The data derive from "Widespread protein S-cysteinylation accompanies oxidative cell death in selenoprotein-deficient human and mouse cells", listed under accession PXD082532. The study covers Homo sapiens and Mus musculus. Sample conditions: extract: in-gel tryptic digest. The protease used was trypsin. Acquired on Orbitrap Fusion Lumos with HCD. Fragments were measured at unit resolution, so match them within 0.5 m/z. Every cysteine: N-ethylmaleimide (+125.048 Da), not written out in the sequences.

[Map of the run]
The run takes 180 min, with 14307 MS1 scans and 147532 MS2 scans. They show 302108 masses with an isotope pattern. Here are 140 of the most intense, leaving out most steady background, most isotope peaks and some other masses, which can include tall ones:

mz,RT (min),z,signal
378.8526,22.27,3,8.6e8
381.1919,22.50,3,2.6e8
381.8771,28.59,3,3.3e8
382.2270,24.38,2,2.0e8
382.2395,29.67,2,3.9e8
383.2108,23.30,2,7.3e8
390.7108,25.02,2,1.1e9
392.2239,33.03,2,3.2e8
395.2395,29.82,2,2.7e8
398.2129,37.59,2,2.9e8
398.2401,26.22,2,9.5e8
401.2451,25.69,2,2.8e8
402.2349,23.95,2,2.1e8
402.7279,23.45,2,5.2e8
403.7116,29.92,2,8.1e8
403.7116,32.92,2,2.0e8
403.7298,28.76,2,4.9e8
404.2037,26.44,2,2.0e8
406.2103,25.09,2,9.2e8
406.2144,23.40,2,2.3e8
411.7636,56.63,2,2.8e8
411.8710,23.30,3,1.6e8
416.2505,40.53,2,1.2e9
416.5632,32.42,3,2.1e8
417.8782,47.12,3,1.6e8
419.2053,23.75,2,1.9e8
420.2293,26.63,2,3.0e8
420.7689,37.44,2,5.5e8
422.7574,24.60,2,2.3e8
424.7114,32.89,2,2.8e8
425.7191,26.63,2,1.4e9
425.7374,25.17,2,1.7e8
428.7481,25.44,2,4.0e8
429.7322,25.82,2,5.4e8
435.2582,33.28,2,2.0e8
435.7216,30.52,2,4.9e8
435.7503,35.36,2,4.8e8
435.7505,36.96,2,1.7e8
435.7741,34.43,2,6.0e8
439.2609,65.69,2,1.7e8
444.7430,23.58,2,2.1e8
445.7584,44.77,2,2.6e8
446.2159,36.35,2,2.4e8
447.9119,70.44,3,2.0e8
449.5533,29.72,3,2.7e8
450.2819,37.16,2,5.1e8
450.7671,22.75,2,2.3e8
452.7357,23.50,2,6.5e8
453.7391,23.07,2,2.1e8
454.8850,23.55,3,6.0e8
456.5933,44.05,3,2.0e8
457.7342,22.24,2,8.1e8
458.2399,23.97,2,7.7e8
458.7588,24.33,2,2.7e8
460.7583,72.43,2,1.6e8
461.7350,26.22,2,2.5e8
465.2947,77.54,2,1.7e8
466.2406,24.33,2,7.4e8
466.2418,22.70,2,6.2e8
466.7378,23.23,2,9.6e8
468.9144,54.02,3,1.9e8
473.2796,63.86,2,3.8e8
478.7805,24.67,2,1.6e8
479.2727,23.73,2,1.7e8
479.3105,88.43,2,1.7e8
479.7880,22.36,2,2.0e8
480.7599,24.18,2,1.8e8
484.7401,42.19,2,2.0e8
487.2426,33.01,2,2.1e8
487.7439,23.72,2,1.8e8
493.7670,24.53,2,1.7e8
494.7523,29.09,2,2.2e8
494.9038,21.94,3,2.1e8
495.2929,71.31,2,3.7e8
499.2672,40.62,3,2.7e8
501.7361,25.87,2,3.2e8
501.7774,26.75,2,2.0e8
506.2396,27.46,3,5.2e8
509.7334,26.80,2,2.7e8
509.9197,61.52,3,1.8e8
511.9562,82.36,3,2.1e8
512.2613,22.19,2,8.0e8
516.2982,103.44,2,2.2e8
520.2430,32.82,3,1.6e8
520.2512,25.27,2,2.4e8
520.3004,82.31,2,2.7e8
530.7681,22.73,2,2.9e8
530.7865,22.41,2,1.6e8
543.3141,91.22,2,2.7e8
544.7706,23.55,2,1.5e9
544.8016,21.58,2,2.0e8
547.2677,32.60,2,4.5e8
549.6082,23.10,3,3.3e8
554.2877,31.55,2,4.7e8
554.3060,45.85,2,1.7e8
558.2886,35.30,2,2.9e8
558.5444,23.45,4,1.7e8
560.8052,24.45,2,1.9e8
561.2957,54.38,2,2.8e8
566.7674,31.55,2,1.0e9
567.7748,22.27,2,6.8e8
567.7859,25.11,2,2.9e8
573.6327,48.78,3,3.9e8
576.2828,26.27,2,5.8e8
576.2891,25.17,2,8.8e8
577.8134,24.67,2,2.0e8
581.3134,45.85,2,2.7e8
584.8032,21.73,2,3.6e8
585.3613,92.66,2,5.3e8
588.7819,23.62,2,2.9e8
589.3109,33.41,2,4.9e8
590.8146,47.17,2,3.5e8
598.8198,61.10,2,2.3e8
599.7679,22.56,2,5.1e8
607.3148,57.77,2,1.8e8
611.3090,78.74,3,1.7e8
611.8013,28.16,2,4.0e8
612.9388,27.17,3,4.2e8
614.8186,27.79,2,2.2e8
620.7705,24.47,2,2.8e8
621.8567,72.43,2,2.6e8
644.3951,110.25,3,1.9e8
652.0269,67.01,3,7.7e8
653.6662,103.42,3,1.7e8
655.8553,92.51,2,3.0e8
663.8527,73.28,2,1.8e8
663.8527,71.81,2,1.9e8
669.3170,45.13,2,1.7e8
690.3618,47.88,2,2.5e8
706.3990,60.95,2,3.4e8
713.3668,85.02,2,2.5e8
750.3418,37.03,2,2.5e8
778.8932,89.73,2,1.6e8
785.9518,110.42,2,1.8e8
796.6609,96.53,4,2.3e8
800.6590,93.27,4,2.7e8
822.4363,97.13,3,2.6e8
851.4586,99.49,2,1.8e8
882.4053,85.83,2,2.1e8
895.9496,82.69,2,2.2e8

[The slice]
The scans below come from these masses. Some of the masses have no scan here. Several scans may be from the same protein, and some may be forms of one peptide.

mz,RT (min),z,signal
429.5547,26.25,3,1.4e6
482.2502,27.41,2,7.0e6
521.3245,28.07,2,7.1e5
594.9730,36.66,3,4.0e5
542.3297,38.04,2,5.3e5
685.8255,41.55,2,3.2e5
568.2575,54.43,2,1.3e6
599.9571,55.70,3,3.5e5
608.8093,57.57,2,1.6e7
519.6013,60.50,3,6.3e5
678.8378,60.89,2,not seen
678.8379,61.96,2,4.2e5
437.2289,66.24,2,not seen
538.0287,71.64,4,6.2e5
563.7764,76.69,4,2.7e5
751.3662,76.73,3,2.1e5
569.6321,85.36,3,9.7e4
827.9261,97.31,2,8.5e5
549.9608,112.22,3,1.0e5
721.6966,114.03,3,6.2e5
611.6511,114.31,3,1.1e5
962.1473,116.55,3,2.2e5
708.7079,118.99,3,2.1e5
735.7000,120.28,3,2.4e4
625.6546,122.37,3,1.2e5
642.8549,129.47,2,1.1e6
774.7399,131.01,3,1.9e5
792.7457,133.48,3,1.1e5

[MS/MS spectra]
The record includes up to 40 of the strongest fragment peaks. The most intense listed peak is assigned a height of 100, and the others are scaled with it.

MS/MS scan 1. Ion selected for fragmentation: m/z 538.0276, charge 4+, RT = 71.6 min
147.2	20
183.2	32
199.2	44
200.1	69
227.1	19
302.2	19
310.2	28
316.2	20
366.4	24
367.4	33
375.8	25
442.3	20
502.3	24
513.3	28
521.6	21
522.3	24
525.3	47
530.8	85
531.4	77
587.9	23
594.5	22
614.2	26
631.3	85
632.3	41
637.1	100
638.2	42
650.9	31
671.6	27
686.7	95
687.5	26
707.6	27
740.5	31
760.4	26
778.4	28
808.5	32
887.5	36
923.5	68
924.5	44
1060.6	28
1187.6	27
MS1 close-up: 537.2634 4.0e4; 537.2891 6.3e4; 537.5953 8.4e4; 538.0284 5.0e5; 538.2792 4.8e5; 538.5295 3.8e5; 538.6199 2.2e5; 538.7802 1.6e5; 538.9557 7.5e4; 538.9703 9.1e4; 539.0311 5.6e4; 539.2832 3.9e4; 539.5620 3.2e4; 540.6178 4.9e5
Ions assigned: 147.2 [y1 +K], 310.2 [y2 +Y], 525.3 [y4 +TN], 808.5 [y7 +GII], 923.5 [y8 +N(deam)], 1060.6 [y9 +H], 530.8 [y9²⁺], 637.1 [y11²⁺ +VI], 686.7 [y12²⁺ +V], 502.3 [b5], 631.3 [b6 +E], 316.2 [b6²⁺], 778.4 [b7 +F], 671.6 [b12²⁺], 632.3 [b6 13C], 924.5 [y8 13C]
Likeliest peptide: SDKGNEFVVIHN(deam)GIITNYK
Est. probability: 0.98
Also possible: nothing close
Protein: Glutamine--fructose-6-phosphate aminotransferase [isomerizing] 2 (GFPT2, O94808, Homo sapiens)

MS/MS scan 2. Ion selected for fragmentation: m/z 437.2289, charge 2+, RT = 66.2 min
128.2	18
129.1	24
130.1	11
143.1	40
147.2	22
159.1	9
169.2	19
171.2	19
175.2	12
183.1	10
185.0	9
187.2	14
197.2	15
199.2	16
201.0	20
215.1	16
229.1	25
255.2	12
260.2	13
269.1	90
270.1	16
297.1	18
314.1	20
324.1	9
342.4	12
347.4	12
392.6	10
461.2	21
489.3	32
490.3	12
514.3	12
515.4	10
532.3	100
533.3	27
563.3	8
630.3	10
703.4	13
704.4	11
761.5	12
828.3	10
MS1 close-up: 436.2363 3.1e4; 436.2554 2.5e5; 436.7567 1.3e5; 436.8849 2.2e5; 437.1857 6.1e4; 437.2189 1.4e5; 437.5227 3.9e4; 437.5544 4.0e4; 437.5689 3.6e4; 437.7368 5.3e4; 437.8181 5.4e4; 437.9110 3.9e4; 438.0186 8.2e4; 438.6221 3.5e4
Ions assigned: 147.2 [y1 +K], 260.2 [y2 +L], 347.4 [y3 +S], 461.2 [y4 +N], 532.3 [y5 +A], 342.4 [b2 +CI], 129.1 [y1-H2O], 514.3 [y5-H2O], 324.1 [b2-H2O], 201.0 [a1], 314.1 [a2], 533.3 [y5 13C]
Likeliest peptide: CIANSLK
Est. probability: 0.98
Also possible: nothing close
Protein: Nuclear pore complex protein Nup205 (NUP205, Q92621, Homo sapiens)

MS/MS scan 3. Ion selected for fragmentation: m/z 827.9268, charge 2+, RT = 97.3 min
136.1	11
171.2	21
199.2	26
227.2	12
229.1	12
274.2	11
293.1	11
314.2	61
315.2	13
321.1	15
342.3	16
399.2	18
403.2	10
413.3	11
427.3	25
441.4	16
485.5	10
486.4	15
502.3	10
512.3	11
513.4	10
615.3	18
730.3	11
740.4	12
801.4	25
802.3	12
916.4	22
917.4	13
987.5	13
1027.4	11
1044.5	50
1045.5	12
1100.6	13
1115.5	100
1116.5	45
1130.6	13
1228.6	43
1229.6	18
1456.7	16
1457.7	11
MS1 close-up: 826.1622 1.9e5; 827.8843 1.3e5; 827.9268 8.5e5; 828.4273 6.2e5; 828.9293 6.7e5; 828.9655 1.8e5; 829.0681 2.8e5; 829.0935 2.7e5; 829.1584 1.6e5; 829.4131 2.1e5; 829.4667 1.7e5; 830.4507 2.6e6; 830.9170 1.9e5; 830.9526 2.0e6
Ions assigned: 403.2 [y2 +CR], 502.3 [y3 +V], 615.3 [y4 +I], 730.3 [y5 +D], 801.4 [y6 +A], 916.4 [y7 +D], 1044.5 [y8 +Q], 1115.5 [y9 +A], 1228.6 [y10 +L], 1456.7 [y12 +DL], 199.2 [b2 +VV], 314.2 [b3 +D], 427.3 [b4 +L], 1027.4 [y8-NH3], 171.2 [a2], 399.2 [a4], 512.3 [a5], 802.3 [y6 13C], 917.4 [y7 13C], 1045.5 [y8 13C], 1116.5 [y9 13C], 1229.6 [y10 13C], 1457.7 [y12 13C]
Likeliest peptide: VVDLLAQDADIVCR
Est. probability: 0.99
Also possible: nothing close
Protein: Adenylosuccinate synthetase isozyme 2 (ADSS2, P30520, Homo sapiens)

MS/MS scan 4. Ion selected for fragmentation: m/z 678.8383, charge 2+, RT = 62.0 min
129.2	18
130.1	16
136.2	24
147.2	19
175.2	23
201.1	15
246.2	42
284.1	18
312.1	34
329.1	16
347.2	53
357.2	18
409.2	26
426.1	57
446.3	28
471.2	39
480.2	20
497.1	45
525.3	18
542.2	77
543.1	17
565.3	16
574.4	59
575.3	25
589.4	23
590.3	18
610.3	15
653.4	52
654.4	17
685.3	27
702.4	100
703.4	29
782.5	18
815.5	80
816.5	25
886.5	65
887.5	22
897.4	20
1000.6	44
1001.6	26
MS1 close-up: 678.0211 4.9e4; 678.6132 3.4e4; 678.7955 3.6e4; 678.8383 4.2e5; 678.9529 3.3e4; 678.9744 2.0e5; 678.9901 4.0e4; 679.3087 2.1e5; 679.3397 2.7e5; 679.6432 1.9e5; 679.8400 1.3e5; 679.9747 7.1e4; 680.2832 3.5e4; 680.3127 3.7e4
Ions assigned: 175.2 [y1 +R], 246.2 [y2 +A], 347.2 [y3 +T], 446.3 [y4 +V], 574.4 [y5 +Q], 702.4 [y6 +Q], 815.5 [y7 +L], 886.5 [y8 +A], 1000.6 [y9 +N], 357.2 [b2 +CQ], 471.2 [b3 +N], 542.2 [b4 +A], 685.3 [y6-NH3], 525.3 [b4-NH3], 201.1 [a1], 329.1 [a2], 543.1 [b4 13C], 575.3 [y5 13C], 703.4 [y6 13C], 816.5 [y7 13C], 887.5 [y8 13C], 1001.6 [y9 13C]
Likeliest peptide: CQNALQQVTAR
Est. probability: 0.99
Also possible: nothing close
Protein: Glutamine--fructose-6-phosphate aminotransferase [isomerizing] 2 (GFPT2, O94808, Homo sapiens)

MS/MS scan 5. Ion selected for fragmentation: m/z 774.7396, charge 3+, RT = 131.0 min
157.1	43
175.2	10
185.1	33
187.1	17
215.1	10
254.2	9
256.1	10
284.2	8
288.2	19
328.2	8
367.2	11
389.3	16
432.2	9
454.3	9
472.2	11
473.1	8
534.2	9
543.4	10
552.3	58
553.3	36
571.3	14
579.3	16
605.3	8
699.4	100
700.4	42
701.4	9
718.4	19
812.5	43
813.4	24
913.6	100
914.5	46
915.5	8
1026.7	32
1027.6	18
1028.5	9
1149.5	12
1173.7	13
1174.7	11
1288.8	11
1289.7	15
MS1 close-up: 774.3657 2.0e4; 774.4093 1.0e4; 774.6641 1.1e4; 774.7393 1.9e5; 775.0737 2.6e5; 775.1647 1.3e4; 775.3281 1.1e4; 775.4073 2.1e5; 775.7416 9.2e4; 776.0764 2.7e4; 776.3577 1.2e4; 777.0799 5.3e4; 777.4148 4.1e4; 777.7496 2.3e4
Ions assigned: 175.2 [y1 +R], 288.2 [y2 +L], 389.3 [y3 +T], 552.3 [y4 +Y], 699.4 [y5 +F], 812.5 [y6 +L], 913.6 [y7 +T], 1026.7 [y8 +L], 1173.7 [y9 +F], 1288.8 [y10 +D], 185.1 [b2 +AL], 256.1 [b3 +A], 472.2 [b5 +DT], 571.3 [b6 +V], 718.4 [b7 +F], 1149.5 [b11], 454.3 [b5-H2O], 157.1 [a2 or y1-H2O], 700.4 [y5 13C], 813.4 [y6 13C], 914.5 [y7 13C], 1027.6 [y8 13C], 1174.7 [y9 13C]
Likeliest peptide: ALADTVFSTQDFLTLFYTLR
Est. probability: 0.99
Also possible: nothing close
Protein: Sigma non-opioid intracellular receptor 1 (SIGMAR1, Q99720, Homo sapiens)

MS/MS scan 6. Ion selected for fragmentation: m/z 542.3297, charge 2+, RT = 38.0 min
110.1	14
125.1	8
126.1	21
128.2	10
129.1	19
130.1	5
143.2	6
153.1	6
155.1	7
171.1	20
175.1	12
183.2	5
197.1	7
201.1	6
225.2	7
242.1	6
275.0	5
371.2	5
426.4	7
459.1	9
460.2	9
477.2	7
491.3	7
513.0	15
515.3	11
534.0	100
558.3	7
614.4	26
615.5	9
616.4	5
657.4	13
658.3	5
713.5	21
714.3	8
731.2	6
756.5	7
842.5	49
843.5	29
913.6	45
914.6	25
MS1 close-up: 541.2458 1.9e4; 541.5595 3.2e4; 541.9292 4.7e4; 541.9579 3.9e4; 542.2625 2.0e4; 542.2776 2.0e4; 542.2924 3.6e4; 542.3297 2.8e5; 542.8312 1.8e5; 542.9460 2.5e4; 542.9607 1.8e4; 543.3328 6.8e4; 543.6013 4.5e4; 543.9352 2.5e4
Ions assigned: 175.1 [y1 +R], 515.3 [y4 +QVI], 614.4 [y5 +V], 713.5 [y6 +V], 842.5 [y7 +E], 913.6 [y8 +A], 171.1 [b1 +(ac)-K], 242.1 [b2 +A], 371.2 [b3 +E], 225.2 [b2-NH3], 143.2 [a1], 615.5 [y5 13C], 714.3 [y6 13C], 843.5 [y7 13C], 914.6 [y8 13C]
Likeliest peptide: (ac)-KAEVVQVIR
Est. probability: 0.90
Also possible: nothing close
Protein: Coiled-coil domain-containing protein 86 (CCDC86, Q9H6F5, Homo sapiens)

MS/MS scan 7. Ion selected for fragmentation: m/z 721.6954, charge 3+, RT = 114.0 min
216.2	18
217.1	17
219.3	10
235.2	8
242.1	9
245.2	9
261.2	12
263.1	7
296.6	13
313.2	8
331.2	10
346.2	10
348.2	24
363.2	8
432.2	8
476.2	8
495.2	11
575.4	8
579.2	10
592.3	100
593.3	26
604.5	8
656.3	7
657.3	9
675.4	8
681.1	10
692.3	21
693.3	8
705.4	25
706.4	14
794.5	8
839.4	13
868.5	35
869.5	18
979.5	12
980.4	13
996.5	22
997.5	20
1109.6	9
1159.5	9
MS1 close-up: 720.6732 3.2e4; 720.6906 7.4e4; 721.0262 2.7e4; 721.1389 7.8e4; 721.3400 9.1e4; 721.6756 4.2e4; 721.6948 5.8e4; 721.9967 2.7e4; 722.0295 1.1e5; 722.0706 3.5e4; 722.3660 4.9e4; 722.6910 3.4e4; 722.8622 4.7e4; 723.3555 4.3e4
Ions assigned: 261.2 [y2 +NK], 348.2 [y3 +S], 495.2 [y4 +F], 592.3 [y5 +P], 296.6 [y5²⁺], 705.4 [y6 +L], 868.5 [y7 +Y], 996.5 [y8 +Q], 1109.6 [y9 +L], 432.2 [b4], 579.2 [b5 +F], 692.3 [b6 +L], 839.4 [b7 +F], 331.2 [y3-NH3], 675.4 [b6-NH3], 593.3 [y5 13C], 693.3 [b6 13C], 706.4 [y6 13C], 869.5 [y7 13C]
Likeliest peptide: TSQDFLFSQLQYLPFSNK
Est. probability: 0.99
Also possible: nothing close
Protein: Nuclear pore complex protein Nup205 (NUP205, Q92621, Homo sapiens)

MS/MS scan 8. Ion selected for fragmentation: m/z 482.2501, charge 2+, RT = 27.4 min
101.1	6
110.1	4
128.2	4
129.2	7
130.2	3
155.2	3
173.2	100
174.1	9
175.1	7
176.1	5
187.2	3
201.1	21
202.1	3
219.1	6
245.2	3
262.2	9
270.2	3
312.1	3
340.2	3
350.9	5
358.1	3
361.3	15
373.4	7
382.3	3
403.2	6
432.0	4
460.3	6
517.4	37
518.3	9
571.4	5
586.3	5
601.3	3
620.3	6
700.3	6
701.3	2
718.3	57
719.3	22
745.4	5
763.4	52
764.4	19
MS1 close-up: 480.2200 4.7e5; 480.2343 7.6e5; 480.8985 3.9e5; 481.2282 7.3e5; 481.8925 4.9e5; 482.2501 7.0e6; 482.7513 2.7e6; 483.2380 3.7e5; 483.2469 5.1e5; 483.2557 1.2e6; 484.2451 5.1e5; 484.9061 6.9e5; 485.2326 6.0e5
Ions assigned: 517.4 [y4], 763.4 [y6 +VM(ox)], 382.3 [y6²⁺], 201.1 [b2 +EA], 718.3 [b6], 129.2 [y1-H2O], 745.4 [y6-H2O], 700.3 [b6-H2O], 173.2 [a2], 518.3 [y4 13C], 719.3 [b6 13C], 764.4 [y6 13C]
Likeliest peptide: EAVM(ox)DRVK
Est. probability: 0.75
Also possible: anything else - 0.25
Protein: Laminin subunit alpha-3 (LAMA3, Q16787, Homo sapiens), if the peptide is right

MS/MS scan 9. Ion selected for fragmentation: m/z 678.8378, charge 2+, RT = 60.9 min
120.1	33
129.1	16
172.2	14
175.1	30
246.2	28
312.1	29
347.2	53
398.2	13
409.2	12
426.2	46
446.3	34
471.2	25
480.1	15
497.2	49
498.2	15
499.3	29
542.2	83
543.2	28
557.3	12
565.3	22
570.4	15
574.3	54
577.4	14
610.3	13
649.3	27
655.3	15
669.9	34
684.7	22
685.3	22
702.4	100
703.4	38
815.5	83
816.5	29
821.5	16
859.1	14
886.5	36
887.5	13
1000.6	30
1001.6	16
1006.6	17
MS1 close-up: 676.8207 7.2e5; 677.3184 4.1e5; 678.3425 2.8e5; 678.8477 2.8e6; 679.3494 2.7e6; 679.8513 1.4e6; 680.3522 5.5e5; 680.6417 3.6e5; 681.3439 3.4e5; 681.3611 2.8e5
The same precursor as scan 4. Recurring here: scan 4's y2, y3, y4, y5, y6, y7, y8 and y9.
Ions assigned: 175.1 [y1 +R], 246.2 [y2 +A], 347.2 [y3 +T], 446.3 [y4 +V], 574.3 [y5 +Q], 702.4 [y6 +Q], 815.5 [y7 +L], 886.5 [y8 +A], 1000.6 [y9 +N], 471.2 [b3 +CQN], 542.2 [b4 +A], 655.3 [b5 +L], 557.3 [y5-NH3], 685.3 [y6-NH3], 669.9 [precursor-H2O²⁺], 543.2 [b4 13C], 703.4 [y6 13C], 816.5 [y7 13C], 887.5 [y8 13C], 1001.6 [y9 13C]
Likeliest peptide: CQNALQQVTAR
Est. probability: 0.99
Also possible: nothing close
Protein: Glutamine--fructose-6-phosphate aminotransferase [isomerizing] 2 (GFPT2, O94808, Homo sapiens)

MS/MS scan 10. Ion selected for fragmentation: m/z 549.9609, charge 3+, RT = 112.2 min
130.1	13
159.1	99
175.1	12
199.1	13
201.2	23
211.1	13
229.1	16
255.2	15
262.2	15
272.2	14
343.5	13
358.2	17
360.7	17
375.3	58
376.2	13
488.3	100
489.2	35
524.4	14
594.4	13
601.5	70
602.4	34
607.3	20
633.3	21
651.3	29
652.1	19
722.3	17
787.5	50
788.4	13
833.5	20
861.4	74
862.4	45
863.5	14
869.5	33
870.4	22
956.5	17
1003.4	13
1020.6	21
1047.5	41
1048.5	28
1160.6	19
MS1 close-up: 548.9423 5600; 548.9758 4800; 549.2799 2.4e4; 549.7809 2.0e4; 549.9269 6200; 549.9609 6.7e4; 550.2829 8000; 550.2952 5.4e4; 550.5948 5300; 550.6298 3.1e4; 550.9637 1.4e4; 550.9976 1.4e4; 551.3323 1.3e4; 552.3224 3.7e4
Ions assigned: 175.1 [y1 +R], 262.2 [y2 +S], 375.3 [y3 +L], 488.3 [y4 +L], 601.5 [y5 +L], 787.5 [y6 +W], 651.3 [b5], 861.4 [b7 +PL], 1047.5 [b8 +W], 524.4 [b8²⁺], 1160.6 [b9 +L], 358.2 [y3-NH3], 633.3 [b5-H2O], 159.1 [imm W], 376.2 [y3 13C], 489.2 [y4 13C], 602.4 [y5 13C], 788.4 [y6 13C], 862.4 [b7 13C], 1048.5 [b8 13C]
Likeliest peptide: CPHSTPLWLLLSR
Est. probability: 0.99
Also possible: nothing close
Protein: Pre-mRNA-processing factor 6 (PRPF6, O94906, Homo sapiens)

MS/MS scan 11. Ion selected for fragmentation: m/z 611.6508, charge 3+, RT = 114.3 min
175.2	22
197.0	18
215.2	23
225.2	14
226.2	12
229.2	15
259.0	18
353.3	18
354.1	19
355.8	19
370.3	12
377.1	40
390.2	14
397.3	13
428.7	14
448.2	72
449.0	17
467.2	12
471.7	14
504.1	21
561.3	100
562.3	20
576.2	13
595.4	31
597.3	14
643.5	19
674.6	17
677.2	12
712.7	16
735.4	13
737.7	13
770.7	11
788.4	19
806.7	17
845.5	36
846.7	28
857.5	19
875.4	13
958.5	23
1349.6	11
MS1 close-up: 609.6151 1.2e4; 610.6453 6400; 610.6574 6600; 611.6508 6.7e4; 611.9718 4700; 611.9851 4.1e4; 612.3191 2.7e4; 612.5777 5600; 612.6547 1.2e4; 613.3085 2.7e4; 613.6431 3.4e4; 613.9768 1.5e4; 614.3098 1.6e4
Ions assigned: 175.2 [y1 +R], 377.1 [y3 +SD], 448.2 [y4 +A], 561.3 [y5 +L], 788.4 [y7 +NL], 845.5 [y8 +G], 958.5 [y9 +L], 875.4 [b7], 354.1 [b3-H2O], 467.2 [b4-H2O], 595.4 [b5-H2O], 857.5 [b7-H2O], 215.2 [a2], 449.0 [y4 13C], 562.3 [y5 13C]
Likeliest peptide: ELELQFDLGNLLASDR
Est. probability: 0.99
Also possible: nothing close
Protein: Ribosome biogenesis regulatory protein homolog (RRS1, Q15050, Homo sapiens)

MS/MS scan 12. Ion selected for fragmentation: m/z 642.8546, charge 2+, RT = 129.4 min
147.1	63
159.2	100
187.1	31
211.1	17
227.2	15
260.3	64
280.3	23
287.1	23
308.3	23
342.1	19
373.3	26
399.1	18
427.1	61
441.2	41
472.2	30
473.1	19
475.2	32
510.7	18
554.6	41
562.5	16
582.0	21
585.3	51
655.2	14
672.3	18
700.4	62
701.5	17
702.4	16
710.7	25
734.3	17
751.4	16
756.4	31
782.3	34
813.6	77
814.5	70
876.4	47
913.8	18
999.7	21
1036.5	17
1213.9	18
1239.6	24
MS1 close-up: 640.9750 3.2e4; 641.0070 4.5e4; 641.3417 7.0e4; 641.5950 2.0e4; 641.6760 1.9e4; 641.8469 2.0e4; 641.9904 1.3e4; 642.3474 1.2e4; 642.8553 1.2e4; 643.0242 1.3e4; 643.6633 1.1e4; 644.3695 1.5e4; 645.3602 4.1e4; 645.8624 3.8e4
Ions assigned: 147.1 [y1 +K], 260.3 [y2 +L], 373.3 [y3 +L], 700.4 [y6 +DLV], 813.6 [y7 +L], 999.7 [y8 +W], 472.2 [b3 +CGW], 672.3 [a5], 585.3 [b4 or y5], 159.2 [imm W], 701.5 [y6 13C]
Likeliest peptide: CGWLDLVLLK
Est. probability: 0.99
Also possible: nothing close
Protein: Adenylosuccinate synthetase isozyme 2 (ADSS2, P30520, Homo sapiens)

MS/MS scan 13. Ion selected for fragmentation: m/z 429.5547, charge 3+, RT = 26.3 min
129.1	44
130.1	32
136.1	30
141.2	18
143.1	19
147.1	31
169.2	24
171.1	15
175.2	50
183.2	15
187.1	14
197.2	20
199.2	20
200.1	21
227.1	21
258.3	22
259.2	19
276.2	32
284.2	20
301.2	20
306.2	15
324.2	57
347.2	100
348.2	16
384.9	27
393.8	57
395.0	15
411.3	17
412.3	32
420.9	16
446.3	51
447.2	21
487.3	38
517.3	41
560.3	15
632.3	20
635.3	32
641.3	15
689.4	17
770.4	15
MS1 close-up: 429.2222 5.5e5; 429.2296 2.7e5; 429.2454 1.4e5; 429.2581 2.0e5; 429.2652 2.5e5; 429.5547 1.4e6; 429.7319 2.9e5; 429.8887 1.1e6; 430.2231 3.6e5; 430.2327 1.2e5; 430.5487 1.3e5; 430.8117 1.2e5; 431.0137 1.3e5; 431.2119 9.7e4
Ions assigned: 175.2 [y1 +R], 276.2 [y2 +T], 347.2 [y3 +A], 446.3 [y4 +V], 517.3 [y5 +A], 187.1 [b2 +SV], 324.2 [b3 +H], 487.3 [b4 +Y], 641.3 [b6 +PG], 770.4 [b7 +E], 258.3 [y2-H2O], 169.2 [b2-H2O], 306.2 [b3-H2O], 412.3 [b8-H2O²⁺], 136.1 [imm Y], 447.2 [y4 13C]
Likeliest peptide: SVHYPGEAVATR
Est. probability: 0.99
Also possible: nothing close
Protein: Glutamine--fructose-6-phosphate aminotransferase [isomerizing] 2 (GFPT2, O94808, Homo sapiens)

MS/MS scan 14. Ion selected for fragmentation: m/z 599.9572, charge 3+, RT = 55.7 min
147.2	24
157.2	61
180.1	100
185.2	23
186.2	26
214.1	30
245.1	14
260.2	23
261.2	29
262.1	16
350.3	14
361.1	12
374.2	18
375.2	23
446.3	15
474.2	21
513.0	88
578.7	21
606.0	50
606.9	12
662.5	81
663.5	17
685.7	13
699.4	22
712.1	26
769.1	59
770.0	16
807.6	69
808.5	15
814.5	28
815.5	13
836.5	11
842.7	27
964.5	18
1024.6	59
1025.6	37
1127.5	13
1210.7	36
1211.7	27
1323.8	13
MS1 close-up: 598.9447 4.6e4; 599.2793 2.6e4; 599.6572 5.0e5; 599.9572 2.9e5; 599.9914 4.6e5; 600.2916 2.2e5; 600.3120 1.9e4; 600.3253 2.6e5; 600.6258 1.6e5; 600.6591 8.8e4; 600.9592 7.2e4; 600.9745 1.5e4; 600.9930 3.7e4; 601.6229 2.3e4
Ions assigned: 147.2 [y1 +K], 260.2 [y2 +L], 375.2 [y3 +D], 836.5 [y7], 964.5 [y8 +K], 1127.5 [y9 +Y], 685.7 [y11²⁺ +EL], 807.6 [y13²⁺ +DE], 185.2 [b2 +AL], 157.2 [a2]
Likeliest peptide: ALDEELYKQDSMDLK
Est. probability: 0.99
Also possible: nothing close
Protein: Glutamine--fructose-6-phosphate aminotransferase [isomerizing] 2 (GFPT2, O94808, Homo sapiens)

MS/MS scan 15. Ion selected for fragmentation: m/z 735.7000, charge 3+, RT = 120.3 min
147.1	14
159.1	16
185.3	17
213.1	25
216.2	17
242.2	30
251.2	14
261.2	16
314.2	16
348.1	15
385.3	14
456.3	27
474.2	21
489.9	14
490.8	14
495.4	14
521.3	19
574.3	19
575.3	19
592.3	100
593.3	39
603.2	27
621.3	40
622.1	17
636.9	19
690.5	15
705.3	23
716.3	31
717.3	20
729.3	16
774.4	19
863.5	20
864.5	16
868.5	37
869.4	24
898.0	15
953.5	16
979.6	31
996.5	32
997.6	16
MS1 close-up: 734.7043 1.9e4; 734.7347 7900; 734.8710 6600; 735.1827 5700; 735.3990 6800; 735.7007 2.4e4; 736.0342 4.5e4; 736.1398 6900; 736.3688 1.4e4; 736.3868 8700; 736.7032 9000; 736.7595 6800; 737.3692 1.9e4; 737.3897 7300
Relative to scan 7, this peptide measures about 42.01 Da heavier. Recurring here: that scan's y2, y3, y4, y5, y6, y7 and y8. Shifted by that mass: scan 7's b4 to 474.2, b5 to 621.3.
Ions assigned: 147.1 [y1 +K], 261.2 [y2 +N], 348.1 [y3 +S], 495.4 [y4 +F], 592.3 [y5 +P], 705.3 [y6 +L], 868.5 [y7 +Y], 996.5 [y8 +Q], 474.2 [b4], 621.3 [b5 +F], 574.3 [y5-H2O], 575.3 [y5-NH3], 213.1 [b2-H2O], 716.3 [b6-H2O], 593.3 [y5 13C], 622.1 [b5 13C], 869.4 [y7 13C], 997.6 [y8 13C]
Likeliest peptide: (ac)-TSQDFLFSQLQYLPFSNK
Est. probability: 0.85
Also possible: anything else - 0.15
Protein: Nuclear pore complex protein Nup205 (NUP205, Q92621, Homo sapiens)

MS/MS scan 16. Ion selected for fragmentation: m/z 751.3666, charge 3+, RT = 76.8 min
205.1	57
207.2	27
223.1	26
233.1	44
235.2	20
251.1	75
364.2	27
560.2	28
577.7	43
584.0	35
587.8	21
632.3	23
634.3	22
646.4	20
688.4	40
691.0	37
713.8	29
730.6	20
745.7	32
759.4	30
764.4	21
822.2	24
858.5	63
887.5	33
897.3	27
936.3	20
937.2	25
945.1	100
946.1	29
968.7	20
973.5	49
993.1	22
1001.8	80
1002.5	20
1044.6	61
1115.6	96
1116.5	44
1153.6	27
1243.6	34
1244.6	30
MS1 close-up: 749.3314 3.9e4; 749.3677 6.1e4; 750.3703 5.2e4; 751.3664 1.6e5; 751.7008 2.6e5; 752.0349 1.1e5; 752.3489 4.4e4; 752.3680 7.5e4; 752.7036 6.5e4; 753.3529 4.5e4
Ions assigned: 560.2 [y4], 688.4 [y5 +Q], 858.5 [y7 +GI], 973.5 [y8 +D], 1044.6 [y9 +A], 1115.6 [y10 +A], 1243.6 [y11 +Q], 691.0 [y12²⁺ +H], 764.4 [y13²⁺ +F], 822.2 [y14²⁺ +D], 945.1 [y16²⁺ +VF], 1001.8 [y17²⁺ +I], 713.8 [y18³⁺ +H], 251.1 [b2 +(ac)-AH], 364.2 [b3 +I], 233.1 [b2-H2O], 223.1 [a2], 745.7 [precursor-H2O³⁺], 1116.5 [y10 13C], 1244.6 [y11 13C]
Likeliest peptide: (ac)-AHIVFDFHQAADGIQEQQR
Est. probability: 0.60
Also possible: anything else - 0.40
Protein: Adenylosuccinate synthetase isozyme 2 (ADSS2, P30520, Homo sapiens), if the peptide is right

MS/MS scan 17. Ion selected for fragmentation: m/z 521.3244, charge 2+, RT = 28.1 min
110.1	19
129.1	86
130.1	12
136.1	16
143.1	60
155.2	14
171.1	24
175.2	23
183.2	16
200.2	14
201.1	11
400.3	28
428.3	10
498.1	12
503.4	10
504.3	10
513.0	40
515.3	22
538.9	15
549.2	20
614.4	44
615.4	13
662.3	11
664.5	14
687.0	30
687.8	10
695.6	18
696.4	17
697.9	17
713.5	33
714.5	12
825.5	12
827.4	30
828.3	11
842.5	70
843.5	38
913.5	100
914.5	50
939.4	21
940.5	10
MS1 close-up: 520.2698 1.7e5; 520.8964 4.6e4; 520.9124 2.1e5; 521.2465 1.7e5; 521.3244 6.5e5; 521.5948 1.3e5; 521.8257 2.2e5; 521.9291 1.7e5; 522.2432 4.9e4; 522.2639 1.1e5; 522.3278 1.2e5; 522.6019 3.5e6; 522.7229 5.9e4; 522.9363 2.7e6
Compared with scan 6, this peptide measures about 42.01 Da lighter. The peaks in common include scan 6's y1, y4, y5, y6, y7 and y8. Shifted by that mass: scan 6's b2 to 200.2.
Ions assigned: 175.2 [y1 +R], 515.3 [y4 +QVI], 614.4 [y5 +V], 713.5 [y6 +V], 842.5 [y7 +E], 913.5 [y8 +A], 200.2 [b2 +KA], 428.3 [b4 +EV], 825.5 [y7-NH3], 183.2 [b2-NH3], 400.3 [a4], 615.4 [y5 13C], 714.5 [y6 13C], 843.5 [y7 13C], 914.5 [y8 13C]
Likeliest peptide: KAEVVQVIR
Est. probability: 0.99
Also possible: nothing close
Protein: Coiled-coil domain-containing protein 86 (CCDC86, Q9H6F5, Homo sapiens)

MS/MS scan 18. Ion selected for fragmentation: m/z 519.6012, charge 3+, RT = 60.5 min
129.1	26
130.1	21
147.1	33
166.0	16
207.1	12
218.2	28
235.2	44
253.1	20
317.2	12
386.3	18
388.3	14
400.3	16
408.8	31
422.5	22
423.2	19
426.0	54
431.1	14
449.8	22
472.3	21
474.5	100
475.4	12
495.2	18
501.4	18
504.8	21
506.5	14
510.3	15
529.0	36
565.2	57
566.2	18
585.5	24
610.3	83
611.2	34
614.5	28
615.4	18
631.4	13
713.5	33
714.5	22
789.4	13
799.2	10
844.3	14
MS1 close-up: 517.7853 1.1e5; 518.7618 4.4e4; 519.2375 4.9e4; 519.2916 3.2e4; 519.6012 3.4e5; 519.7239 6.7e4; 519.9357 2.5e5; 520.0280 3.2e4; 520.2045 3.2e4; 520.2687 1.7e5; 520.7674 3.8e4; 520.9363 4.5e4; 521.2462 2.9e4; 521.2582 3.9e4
Ions assigned: 147.1 [y1 +K], 218.2 [y2 +A], 317.2 [y3 +V], 388.3 [y4 +A], 501.4 [y5 +L], 614.5 [y6 +L], 713.5 [y7 +V], 426.0 [y8²⁺ +H], 474.5 [y9²⁺ +P], 495.2 [b3 +CEH], 610.3 [b4 +D], 844.3 [b6 +PH], 472.3 [b7²⁺ +V], 529.0 [b8²⁺ +L], 585.5 [b9²⁺ +L], 129.1 [y1-H2O], 611.2 [b4 13C]
Likeliest peptide: CEHDPHVLLAVAK
Est. probability: 0.99
Also possible: nothing close
Protein: Pre-mRNA-processing factor 6 (PRPF6, O94906, Homo sapiens)

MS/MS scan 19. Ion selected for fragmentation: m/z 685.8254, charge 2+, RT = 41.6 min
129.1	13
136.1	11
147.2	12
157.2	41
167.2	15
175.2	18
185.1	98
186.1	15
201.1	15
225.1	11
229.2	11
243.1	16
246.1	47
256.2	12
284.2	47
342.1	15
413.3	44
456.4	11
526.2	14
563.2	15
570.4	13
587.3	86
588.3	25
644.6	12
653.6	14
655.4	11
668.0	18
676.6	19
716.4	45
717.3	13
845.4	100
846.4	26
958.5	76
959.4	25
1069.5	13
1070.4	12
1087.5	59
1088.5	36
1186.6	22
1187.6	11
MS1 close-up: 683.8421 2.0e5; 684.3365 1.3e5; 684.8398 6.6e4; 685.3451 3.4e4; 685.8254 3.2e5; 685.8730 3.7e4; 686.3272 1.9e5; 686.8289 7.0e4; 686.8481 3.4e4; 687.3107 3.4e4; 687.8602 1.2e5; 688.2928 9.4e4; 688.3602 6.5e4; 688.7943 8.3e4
Ions assigned: 175.2 [y1 +R], 246.1 [y2 +A], 587.3 [y5 +PED], 716.4 [y6 +E], 845.4 [y7 +E], 958.5 [y8 +L], 1087.5 [y9 +E], 1186.6 [y10 +V], 185.1 [b2 +(ac)-AA], 284.2 [b3 +V], 413.3 [b4 +E], 526.2 [b5 +L], 655.4 [b6 +E], 229.2 [y2-NH3], 570.4 [y5-NH3], 1069.5 [y9-H2O], 167.2 [b2-H2O], 157.2 [a2], 256.2 [a3], 588.3 [y5 13C], 717.3 [y6 13C], 846.4 [y7 13C], 959.4 [y8 13C], 1088.5 [y9 13C], 1187.6 [y10 13C]
Likeliest peptide: (ac)-AAVELEEPEDAR
Est. probability: 0.85
Also possible: anything else - 0.15
Protein: Pre-mRNA-processing factor 6 (PRPF6, O94906, Homo sapiens)

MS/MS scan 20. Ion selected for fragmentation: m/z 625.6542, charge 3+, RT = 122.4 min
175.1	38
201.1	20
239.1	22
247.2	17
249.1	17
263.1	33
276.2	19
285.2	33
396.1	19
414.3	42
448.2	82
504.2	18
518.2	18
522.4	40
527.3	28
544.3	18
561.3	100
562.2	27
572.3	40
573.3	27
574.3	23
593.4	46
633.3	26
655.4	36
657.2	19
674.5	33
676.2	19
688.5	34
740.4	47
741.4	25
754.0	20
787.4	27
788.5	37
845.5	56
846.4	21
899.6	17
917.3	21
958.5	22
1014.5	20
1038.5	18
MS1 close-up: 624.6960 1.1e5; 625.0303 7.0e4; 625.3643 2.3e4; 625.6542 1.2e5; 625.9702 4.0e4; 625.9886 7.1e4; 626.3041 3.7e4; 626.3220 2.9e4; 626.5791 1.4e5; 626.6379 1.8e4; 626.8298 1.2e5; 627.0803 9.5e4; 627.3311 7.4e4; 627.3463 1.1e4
Relative to scan 11, the neutral mass is about 42.01 Da heavier. Recurring here: scan 11's y1, y4, y5, y7, y8 and y9. Moved by the same mass: scan 11's b7 to 917.3.
Ions assigned: 175.1 [y1 +R], 448.2 [y4 +ASD], 561.3 [y5 +L], 674.5 [y6 +L], 788.5 [y7 +N], 845.5 [y8 +G], 958.5 [y9 +L], 285.2 [b2 +(ac)-EL], 414.3 [b3 +E], 527.3 [b4 +L], 655.4 [b5 +Q], 917.3 [b7 +FD], 396.1 [b3-H2O], 544.3 [b9²⁺ or y5-NH3], 562.2 [y5 13C], 846.4 [y8 13C]
Likeliest peptide: (ac)-ELELQFDLGNLLASDR
Est. probability: 0.90
Also possible: nothing close
Protein: Ribosome biogenesis regulatory protein homolog (RRS1, Q15050, Homo sapiens)

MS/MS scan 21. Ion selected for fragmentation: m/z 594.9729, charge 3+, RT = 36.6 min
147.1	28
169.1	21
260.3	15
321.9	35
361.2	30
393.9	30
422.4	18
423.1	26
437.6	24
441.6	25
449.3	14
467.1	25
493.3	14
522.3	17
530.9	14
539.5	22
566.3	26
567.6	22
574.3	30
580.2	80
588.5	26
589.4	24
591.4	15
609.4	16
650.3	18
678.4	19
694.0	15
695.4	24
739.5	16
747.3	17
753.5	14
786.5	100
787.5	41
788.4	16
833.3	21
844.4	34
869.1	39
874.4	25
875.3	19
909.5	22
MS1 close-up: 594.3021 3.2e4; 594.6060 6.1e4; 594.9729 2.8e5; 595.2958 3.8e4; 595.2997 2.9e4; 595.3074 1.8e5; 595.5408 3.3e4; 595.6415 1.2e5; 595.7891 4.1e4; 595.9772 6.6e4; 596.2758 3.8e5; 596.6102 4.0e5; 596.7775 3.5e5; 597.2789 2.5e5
Ions assigned: 147.1 [y1 +K], 260.3 [y2 +L], 361.2 [y3 +T], 786.5 [y7], 393.9 [y7²⁺], 609.4 [y11²⁺], 467.1 [b3 +CHT], 566.3 [b4 +V], 695.4 [b5 +E], 869.1 [b7 +SS], 753.5 [b13-H2O²⁺], 787.5 [y7 13C]
Likeliest peptide: CHTVESSKPNTLTLK
Est. probability: 0.99
Also possible: nothing close
Protein: Motile sperm domain-containing protein 2 (MOSPD2, Q8NHP6, Homo sapiens)

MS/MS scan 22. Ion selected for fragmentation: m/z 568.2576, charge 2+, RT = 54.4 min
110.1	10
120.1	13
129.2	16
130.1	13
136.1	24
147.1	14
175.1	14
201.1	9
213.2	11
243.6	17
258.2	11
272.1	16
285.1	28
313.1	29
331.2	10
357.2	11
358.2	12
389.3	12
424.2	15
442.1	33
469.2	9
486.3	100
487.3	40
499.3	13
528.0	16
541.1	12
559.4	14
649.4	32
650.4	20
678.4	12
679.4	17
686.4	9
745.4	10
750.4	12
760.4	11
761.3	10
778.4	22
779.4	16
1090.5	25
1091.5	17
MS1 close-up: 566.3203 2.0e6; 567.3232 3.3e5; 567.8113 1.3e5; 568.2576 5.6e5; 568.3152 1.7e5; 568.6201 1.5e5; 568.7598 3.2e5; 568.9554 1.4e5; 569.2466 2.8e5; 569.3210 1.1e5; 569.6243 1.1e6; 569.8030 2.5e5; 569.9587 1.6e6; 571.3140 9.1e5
Ions assigned: 175.1 [y1 +R], 389.3 [y3 +LT], 486.3 [y4 +P], 243.6 [y4²⁺], 649.4 [y5 +Y], 778.4 [y6 +E], 358.2 [b2 +CE], 258.2 [y2-H2O], 201.1 [a1], 469.2 [b3-H2O or y4-NH3], 559.4 [precursor-H2O²⁺], 136.1 [imm Y], 487.3 [y4 13C]
Likeliest peptide: CEEYPLTR
Est. probability: 0.99
Also possible: nothing close
Protein: Nuclear pore complex protein Nup205 (NUP205, Q92621, Homo sapiens)

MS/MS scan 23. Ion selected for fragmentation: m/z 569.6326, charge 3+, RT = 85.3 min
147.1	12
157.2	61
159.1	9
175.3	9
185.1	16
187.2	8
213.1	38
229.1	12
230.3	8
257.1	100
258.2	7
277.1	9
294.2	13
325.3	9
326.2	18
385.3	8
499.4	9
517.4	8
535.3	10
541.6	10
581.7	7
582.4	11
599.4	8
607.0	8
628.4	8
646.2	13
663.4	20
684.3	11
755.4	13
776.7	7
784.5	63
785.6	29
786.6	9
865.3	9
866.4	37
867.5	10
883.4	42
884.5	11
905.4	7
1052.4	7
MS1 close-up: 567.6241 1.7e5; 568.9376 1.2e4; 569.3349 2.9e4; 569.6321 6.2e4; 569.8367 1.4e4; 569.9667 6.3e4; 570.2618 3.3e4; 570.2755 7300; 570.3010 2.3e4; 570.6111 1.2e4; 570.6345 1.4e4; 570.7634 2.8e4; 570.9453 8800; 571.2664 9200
Ions assigned: 147.1 [y1 +K], 294.2 [y2 +M(ox)], 535.3 [y4 +QI], 663.4 [y5 +Q], 905.4 [y7 +EL], 1052.4 [y8 +M(ox)], 185.1 [b2 +AI], 277.1 [y2-NH3], 517.4 [y4-H2O], 581.7 [y9-H2O²⁺], 157.2 [a2], 499.4 [a5]
Likeliest peptide: AIQTLQM(ox)ELQQIM(ox)K
Est. probability: 0.99
Also possible: nothing close
Protein: Glutamine--fructose-6-phosphate aminotransferase [isomerizing] 2 (GFPT2, O94808, Homo sapiens)

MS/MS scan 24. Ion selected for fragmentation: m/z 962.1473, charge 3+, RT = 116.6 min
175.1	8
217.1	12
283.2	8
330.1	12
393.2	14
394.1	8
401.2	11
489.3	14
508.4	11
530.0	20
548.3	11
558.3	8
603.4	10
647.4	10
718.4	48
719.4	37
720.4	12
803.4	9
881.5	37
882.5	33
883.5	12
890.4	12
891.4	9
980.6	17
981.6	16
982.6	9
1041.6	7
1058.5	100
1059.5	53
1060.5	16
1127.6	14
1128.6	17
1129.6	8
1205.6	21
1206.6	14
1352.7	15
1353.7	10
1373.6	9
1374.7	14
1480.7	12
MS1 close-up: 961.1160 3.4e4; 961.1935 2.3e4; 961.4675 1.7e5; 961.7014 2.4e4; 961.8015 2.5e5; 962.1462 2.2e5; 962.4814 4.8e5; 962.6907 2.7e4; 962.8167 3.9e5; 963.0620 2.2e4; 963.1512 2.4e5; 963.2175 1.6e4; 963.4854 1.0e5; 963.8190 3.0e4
Ions assigned: 175.1 [y1 +R], 489.3 [y4 +GEQ], 803.4 [y6 +WQ], 890.4 [y7 +S], 1058.5 [y9 +PA], 530.0 [y9²⁺], 1205.6 [y10 +F], 603.4 [y10²⁺], 1352.7 [y11 +F], 1480.7 [y12 +Q], 217.1 [b2 +SE], 330.1 [b3 +I], 401.2 [b4 +A], 548.3 [b5 +F], 647.4 [b6 +V], 718.4 [b7 +A], 891.4 [y7 13C], 1059.5 [y9 13C], 1206.6 [y10 13C], 1353.7 [y11 13C]
Likeliest peptide: SEIAFVATGTNLSLQFFPASWQGEQR
Est. probability: 0.99
Also possible: nothing close
Protein: Core-binding factor subunit beta (CBFB, Q13951, Homo sapiens)

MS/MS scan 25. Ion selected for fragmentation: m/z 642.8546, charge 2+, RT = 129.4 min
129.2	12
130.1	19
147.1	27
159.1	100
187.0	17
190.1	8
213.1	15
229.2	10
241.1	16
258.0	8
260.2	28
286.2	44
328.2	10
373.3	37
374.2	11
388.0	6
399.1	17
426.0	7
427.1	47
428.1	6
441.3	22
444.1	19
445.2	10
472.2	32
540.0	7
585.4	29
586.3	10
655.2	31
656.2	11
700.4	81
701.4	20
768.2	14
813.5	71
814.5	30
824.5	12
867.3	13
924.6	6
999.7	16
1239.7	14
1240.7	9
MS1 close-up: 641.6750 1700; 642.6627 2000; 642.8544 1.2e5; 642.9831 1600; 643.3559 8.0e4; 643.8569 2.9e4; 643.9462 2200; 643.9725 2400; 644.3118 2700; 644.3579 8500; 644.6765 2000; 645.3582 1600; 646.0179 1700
Same precursor as scan 12 and at about the same time. Recurring here: that scan's b3, y1, y2, y3, y6, y7 and y8.
Ions assigned: 147.1 [y1 +K], 260.2 [y2 +L], 373.3 [y3 +L], 700.4 [y6 +DLV], 813.5 [y7 +L], 999.7 [y8 +W], 286.2 [b2 +CG], 472.2 [b3 +W], 129.2 [y1-H2O], 130.1 [y1-NH3], 258.0 [a2], 444.1 [a3], 585.4 [b4 or y5], 159.1 [imm W], 374.2 [y3 13C], 701.4 [y6 13C], 814.5 [y7 13C]
Likeliest peptide: CGWLDLVLLK
Est. probability: 0.99
Also possible: nothing close
Protein: Adenylosuccinate synthetase isozyme 2 (ADSS2, P30520, Homo sapiens)

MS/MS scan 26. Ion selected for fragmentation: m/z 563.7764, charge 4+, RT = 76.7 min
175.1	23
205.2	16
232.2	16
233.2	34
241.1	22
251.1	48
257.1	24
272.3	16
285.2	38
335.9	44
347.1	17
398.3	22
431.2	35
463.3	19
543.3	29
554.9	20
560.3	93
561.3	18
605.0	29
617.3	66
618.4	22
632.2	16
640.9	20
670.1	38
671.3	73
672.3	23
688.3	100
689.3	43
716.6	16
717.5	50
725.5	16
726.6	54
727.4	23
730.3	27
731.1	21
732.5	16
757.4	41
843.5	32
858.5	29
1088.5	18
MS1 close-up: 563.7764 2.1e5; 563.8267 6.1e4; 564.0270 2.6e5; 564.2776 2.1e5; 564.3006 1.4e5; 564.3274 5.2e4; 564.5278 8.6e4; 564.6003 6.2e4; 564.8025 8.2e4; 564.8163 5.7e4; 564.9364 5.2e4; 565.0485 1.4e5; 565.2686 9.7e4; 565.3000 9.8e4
Ions assigned: 175.1 [y1 +R], 431.2 [y3 +QQ], 560.3 [y4 +E], 688.3 [y5 +Q], 858.5 [y7 +GI], 251.1 [b2 +(ac)-AH], 463.3 [b4 +IV], 232.2 [b4²⁺], 725.5 [b6 +FD], 605.0 [b10²⁺], 726.6 [b13²⁺ +ADG], 285.2 [y2-H2O], 543.3 [y4-NH3], 671.3 [y5-NH3], 717.5 [b13-H2O²⁺], 561.3 [y4 13C], 672.3 [y5-NH3 13C], 689.3 [y5 13C]
Likeliest peptide: (ac)-AHIVFDFHQAADGIQEQQR
Est. probability: 0.85
Also possible: anything else - 0.15
Protein: Adenylosuccinate synthetase isozyme 2 (ADSS2, P30520, Homo sapiens)

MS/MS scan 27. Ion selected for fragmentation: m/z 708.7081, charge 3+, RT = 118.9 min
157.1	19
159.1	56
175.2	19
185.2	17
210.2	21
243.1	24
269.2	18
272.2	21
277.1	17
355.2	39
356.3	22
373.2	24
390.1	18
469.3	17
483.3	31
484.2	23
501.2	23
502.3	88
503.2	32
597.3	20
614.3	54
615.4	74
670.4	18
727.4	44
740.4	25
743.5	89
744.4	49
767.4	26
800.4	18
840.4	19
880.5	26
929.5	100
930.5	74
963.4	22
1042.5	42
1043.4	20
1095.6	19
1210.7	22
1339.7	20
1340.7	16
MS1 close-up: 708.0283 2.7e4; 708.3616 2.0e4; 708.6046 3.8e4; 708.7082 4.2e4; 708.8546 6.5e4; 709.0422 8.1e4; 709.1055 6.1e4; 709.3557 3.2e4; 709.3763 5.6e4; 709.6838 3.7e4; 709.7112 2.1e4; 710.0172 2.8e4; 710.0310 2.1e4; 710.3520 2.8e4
Ions assigned: 175.2 [y1 +R], 502.3 [y4 +PTE], 615.4 [y5 +L], 743.5 [y6 +Q], 929.5 [y7 +W], 1042.5 [y8 +L], 272.2 [b2 +(ac)-DN], 373.2 [b3 +T], 501.2 [b4 +Q], 614.3 [b5 +L], 727.4 [b6 +L], 840.4 [b7 +I], 157.1 [y1-H2O], 355.2 [b3-H2O], 483.3 [b4-H2O], 597.3 [b5-NH3 or y5-H2O], 159.1 [imm W], 503.2 [y4 13C], 744.4 [y6 13C], 930.5 [y7 13C], 1043.4 [y8 13C]
Likeliest peptide: (ac)-DNTQLLINQLWQLPTER
Est. probability: 0.85
Also possible: anything else - 0.15
Protein: Ribosome biogenesis regulatory protein homolog (RRS1, Q15050, Homo sapiens)

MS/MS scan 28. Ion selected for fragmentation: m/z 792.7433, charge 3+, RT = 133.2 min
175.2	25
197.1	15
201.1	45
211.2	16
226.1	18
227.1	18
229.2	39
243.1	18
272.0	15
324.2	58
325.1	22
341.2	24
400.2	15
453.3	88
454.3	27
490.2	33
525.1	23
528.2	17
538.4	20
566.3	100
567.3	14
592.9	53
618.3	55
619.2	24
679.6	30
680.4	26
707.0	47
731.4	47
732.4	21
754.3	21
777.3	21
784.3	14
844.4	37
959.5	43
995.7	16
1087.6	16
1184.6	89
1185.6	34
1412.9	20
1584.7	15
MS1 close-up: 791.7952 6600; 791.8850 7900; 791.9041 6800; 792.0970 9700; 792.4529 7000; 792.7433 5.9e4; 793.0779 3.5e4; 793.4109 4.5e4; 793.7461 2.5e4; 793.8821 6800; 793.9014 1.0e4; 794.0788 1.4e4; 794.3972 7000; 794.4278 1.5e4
Ions assigned: 175.2 [y1 +R], 490.2 [y4 +AED], 618.3 [y5 +Q], 731.4 [y6 +I], 844.4 [y7 +L], 959.5 [y8 +D], 1087.6 [y9 +Q], 1184.6 [y10 +P], 592.9 [y10²⁺], 707.0 [y11²⁺ +C], 1584.7 [y13 +TA], 324.2 [b3 +(pyro)-QLV], 453.3 [b4 +E], 227.1 [b4²⁺], 566.3 [b5 +I], 679.6 [b6 +I], 272.0 [y2-H2O], 197.1 [a2], 454.3 [b4 13C], 567.3 [b5 13C], 619.2 [y5 13C], 732.4 [y6 13C], 1185.6 [y10 13C]
Likeliest peptide: (pyro)-QLVEIILTACPQDLIQAEDR
Est. probability: 0.99
Also possible: nothing close
Protein: Nuclear pore complex protein Nup205 (NUP205, Q92621, Homo sapiens)

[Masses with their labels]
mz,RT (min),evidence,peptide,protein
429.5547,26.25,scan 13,SVHYPGEAVATR,GFPT2
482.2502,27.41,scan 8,EAVM(ox)DRVK (uncertain),"LAMA3, if the peptide is right"
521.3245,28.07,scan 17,KAEVVQVIR,CCDC86
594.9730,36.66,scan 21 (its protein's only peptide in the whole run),CHTVESSKPNTLTLK,MOSPD2 (rests on one peptide)
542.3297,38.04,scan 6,(ac)-KAEVVQVIR,CCDC86
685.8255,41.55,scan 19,(ac)-AAVELEEPEDAR,PRPF6
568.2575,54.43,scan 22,CEEYPLTR,NUP205
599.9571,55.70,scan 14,ALDEELYKQDSMDLK,GFPT2
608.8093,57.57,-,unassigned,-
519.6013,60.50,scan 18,CEHDPHVLLAVAK,PRPF6
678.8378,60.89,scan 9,CQNALQQVTAR,GFPT2
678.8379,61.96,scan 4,CQNALQQVTAR,GFPT2
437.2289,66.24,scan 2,CIANSLK,NUP205
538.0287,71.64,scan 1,SDKGNEFVVIHN(deam)GIITNYK,GFPT2
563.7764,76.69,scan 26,(ac)-AHIVFDFHQAADGIQEQQR,ADSS2
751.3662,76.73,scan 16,(ac)-AHIVFDFHQAADGIQEQQR (uncertain),"ADSS2, if the peptide is right"
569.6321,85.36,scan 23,AIQTLQM(ox)ELQQIM(ox)K,GFPT2
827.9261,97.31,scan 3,VVDLLAQDADIVCR,ADSS2
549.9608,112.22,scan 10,CPHSTPLWLLLSR,PRPF6
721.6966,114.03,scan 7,TSQDFLFSQLQYLPFSNK,NUP205
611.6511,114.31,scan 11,ELELQFDLGNLLASDR,RRS1
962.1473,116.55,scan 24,SEIAFVATGTNLSLQFFPASWQGEQR,CBFB
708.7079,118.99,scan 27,(ac)-DNTQLLINQLWQLPTER,RRS1
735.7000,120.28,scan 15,(ac)-TSQDFLFSQLQYLPFSNK,NUP205
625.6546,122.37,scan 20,(ac)-ELELQFDLGNLLASDR,RRS1
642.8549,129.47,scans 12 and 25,CGWLDLVLLK,ADSS2
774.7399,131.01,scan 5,ALADTVFSTQDFLTLFYTLR,SIGMAR1
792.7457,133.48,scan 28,(pyro)-QLVEIILTACPQDLIQAEDR,NUP205

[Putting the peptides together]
- Scans 1, 4, 9, 13, 14 and 23: 5 peptides of Glutamine--fructose-6-phosphate aminotransferase [isomerizing] 2 (GFPT2, O94808, Homo sapiens). These scans cover residues 65-79, 109-127, 188-199, 306-319 and 603-613 of its 682 residues.
- Scans 2, 7, 15, 22 and 28: 4 peptides of Nuclear pore complex protein Nup205 (NUP205, Q92621, Homo sapiens). These scans cover residues 141-147, 698-705, 1086-1103 and 1288-1307 of its 2012 residues.
- Scans 3, 12, 25 and 26: 3 peptides of Adenylosuccinate synthetase isozyme 2 (ADSS2, P30520, Homo sapiens). These scans cover residues 46-59, 133-151 and 338-347 of its 456 residues. Scan 16 may belong here too.
- Scans 10, 18 and 19: 3 peptides of Pre-mRNA-processing factor 6 (PRPF6, O94906, Homo sapiens). These scans cover residues 409-420, 739-751 and 837-849 of its 941 residues.
- Scans 11, 20 and 27: 2 peptides of Ribosome biogenesis regulatory protein homolog (RRS1, Q15050, Homo sapiens). These scans cover residues 29-44 and 67-83 of its 365 residues.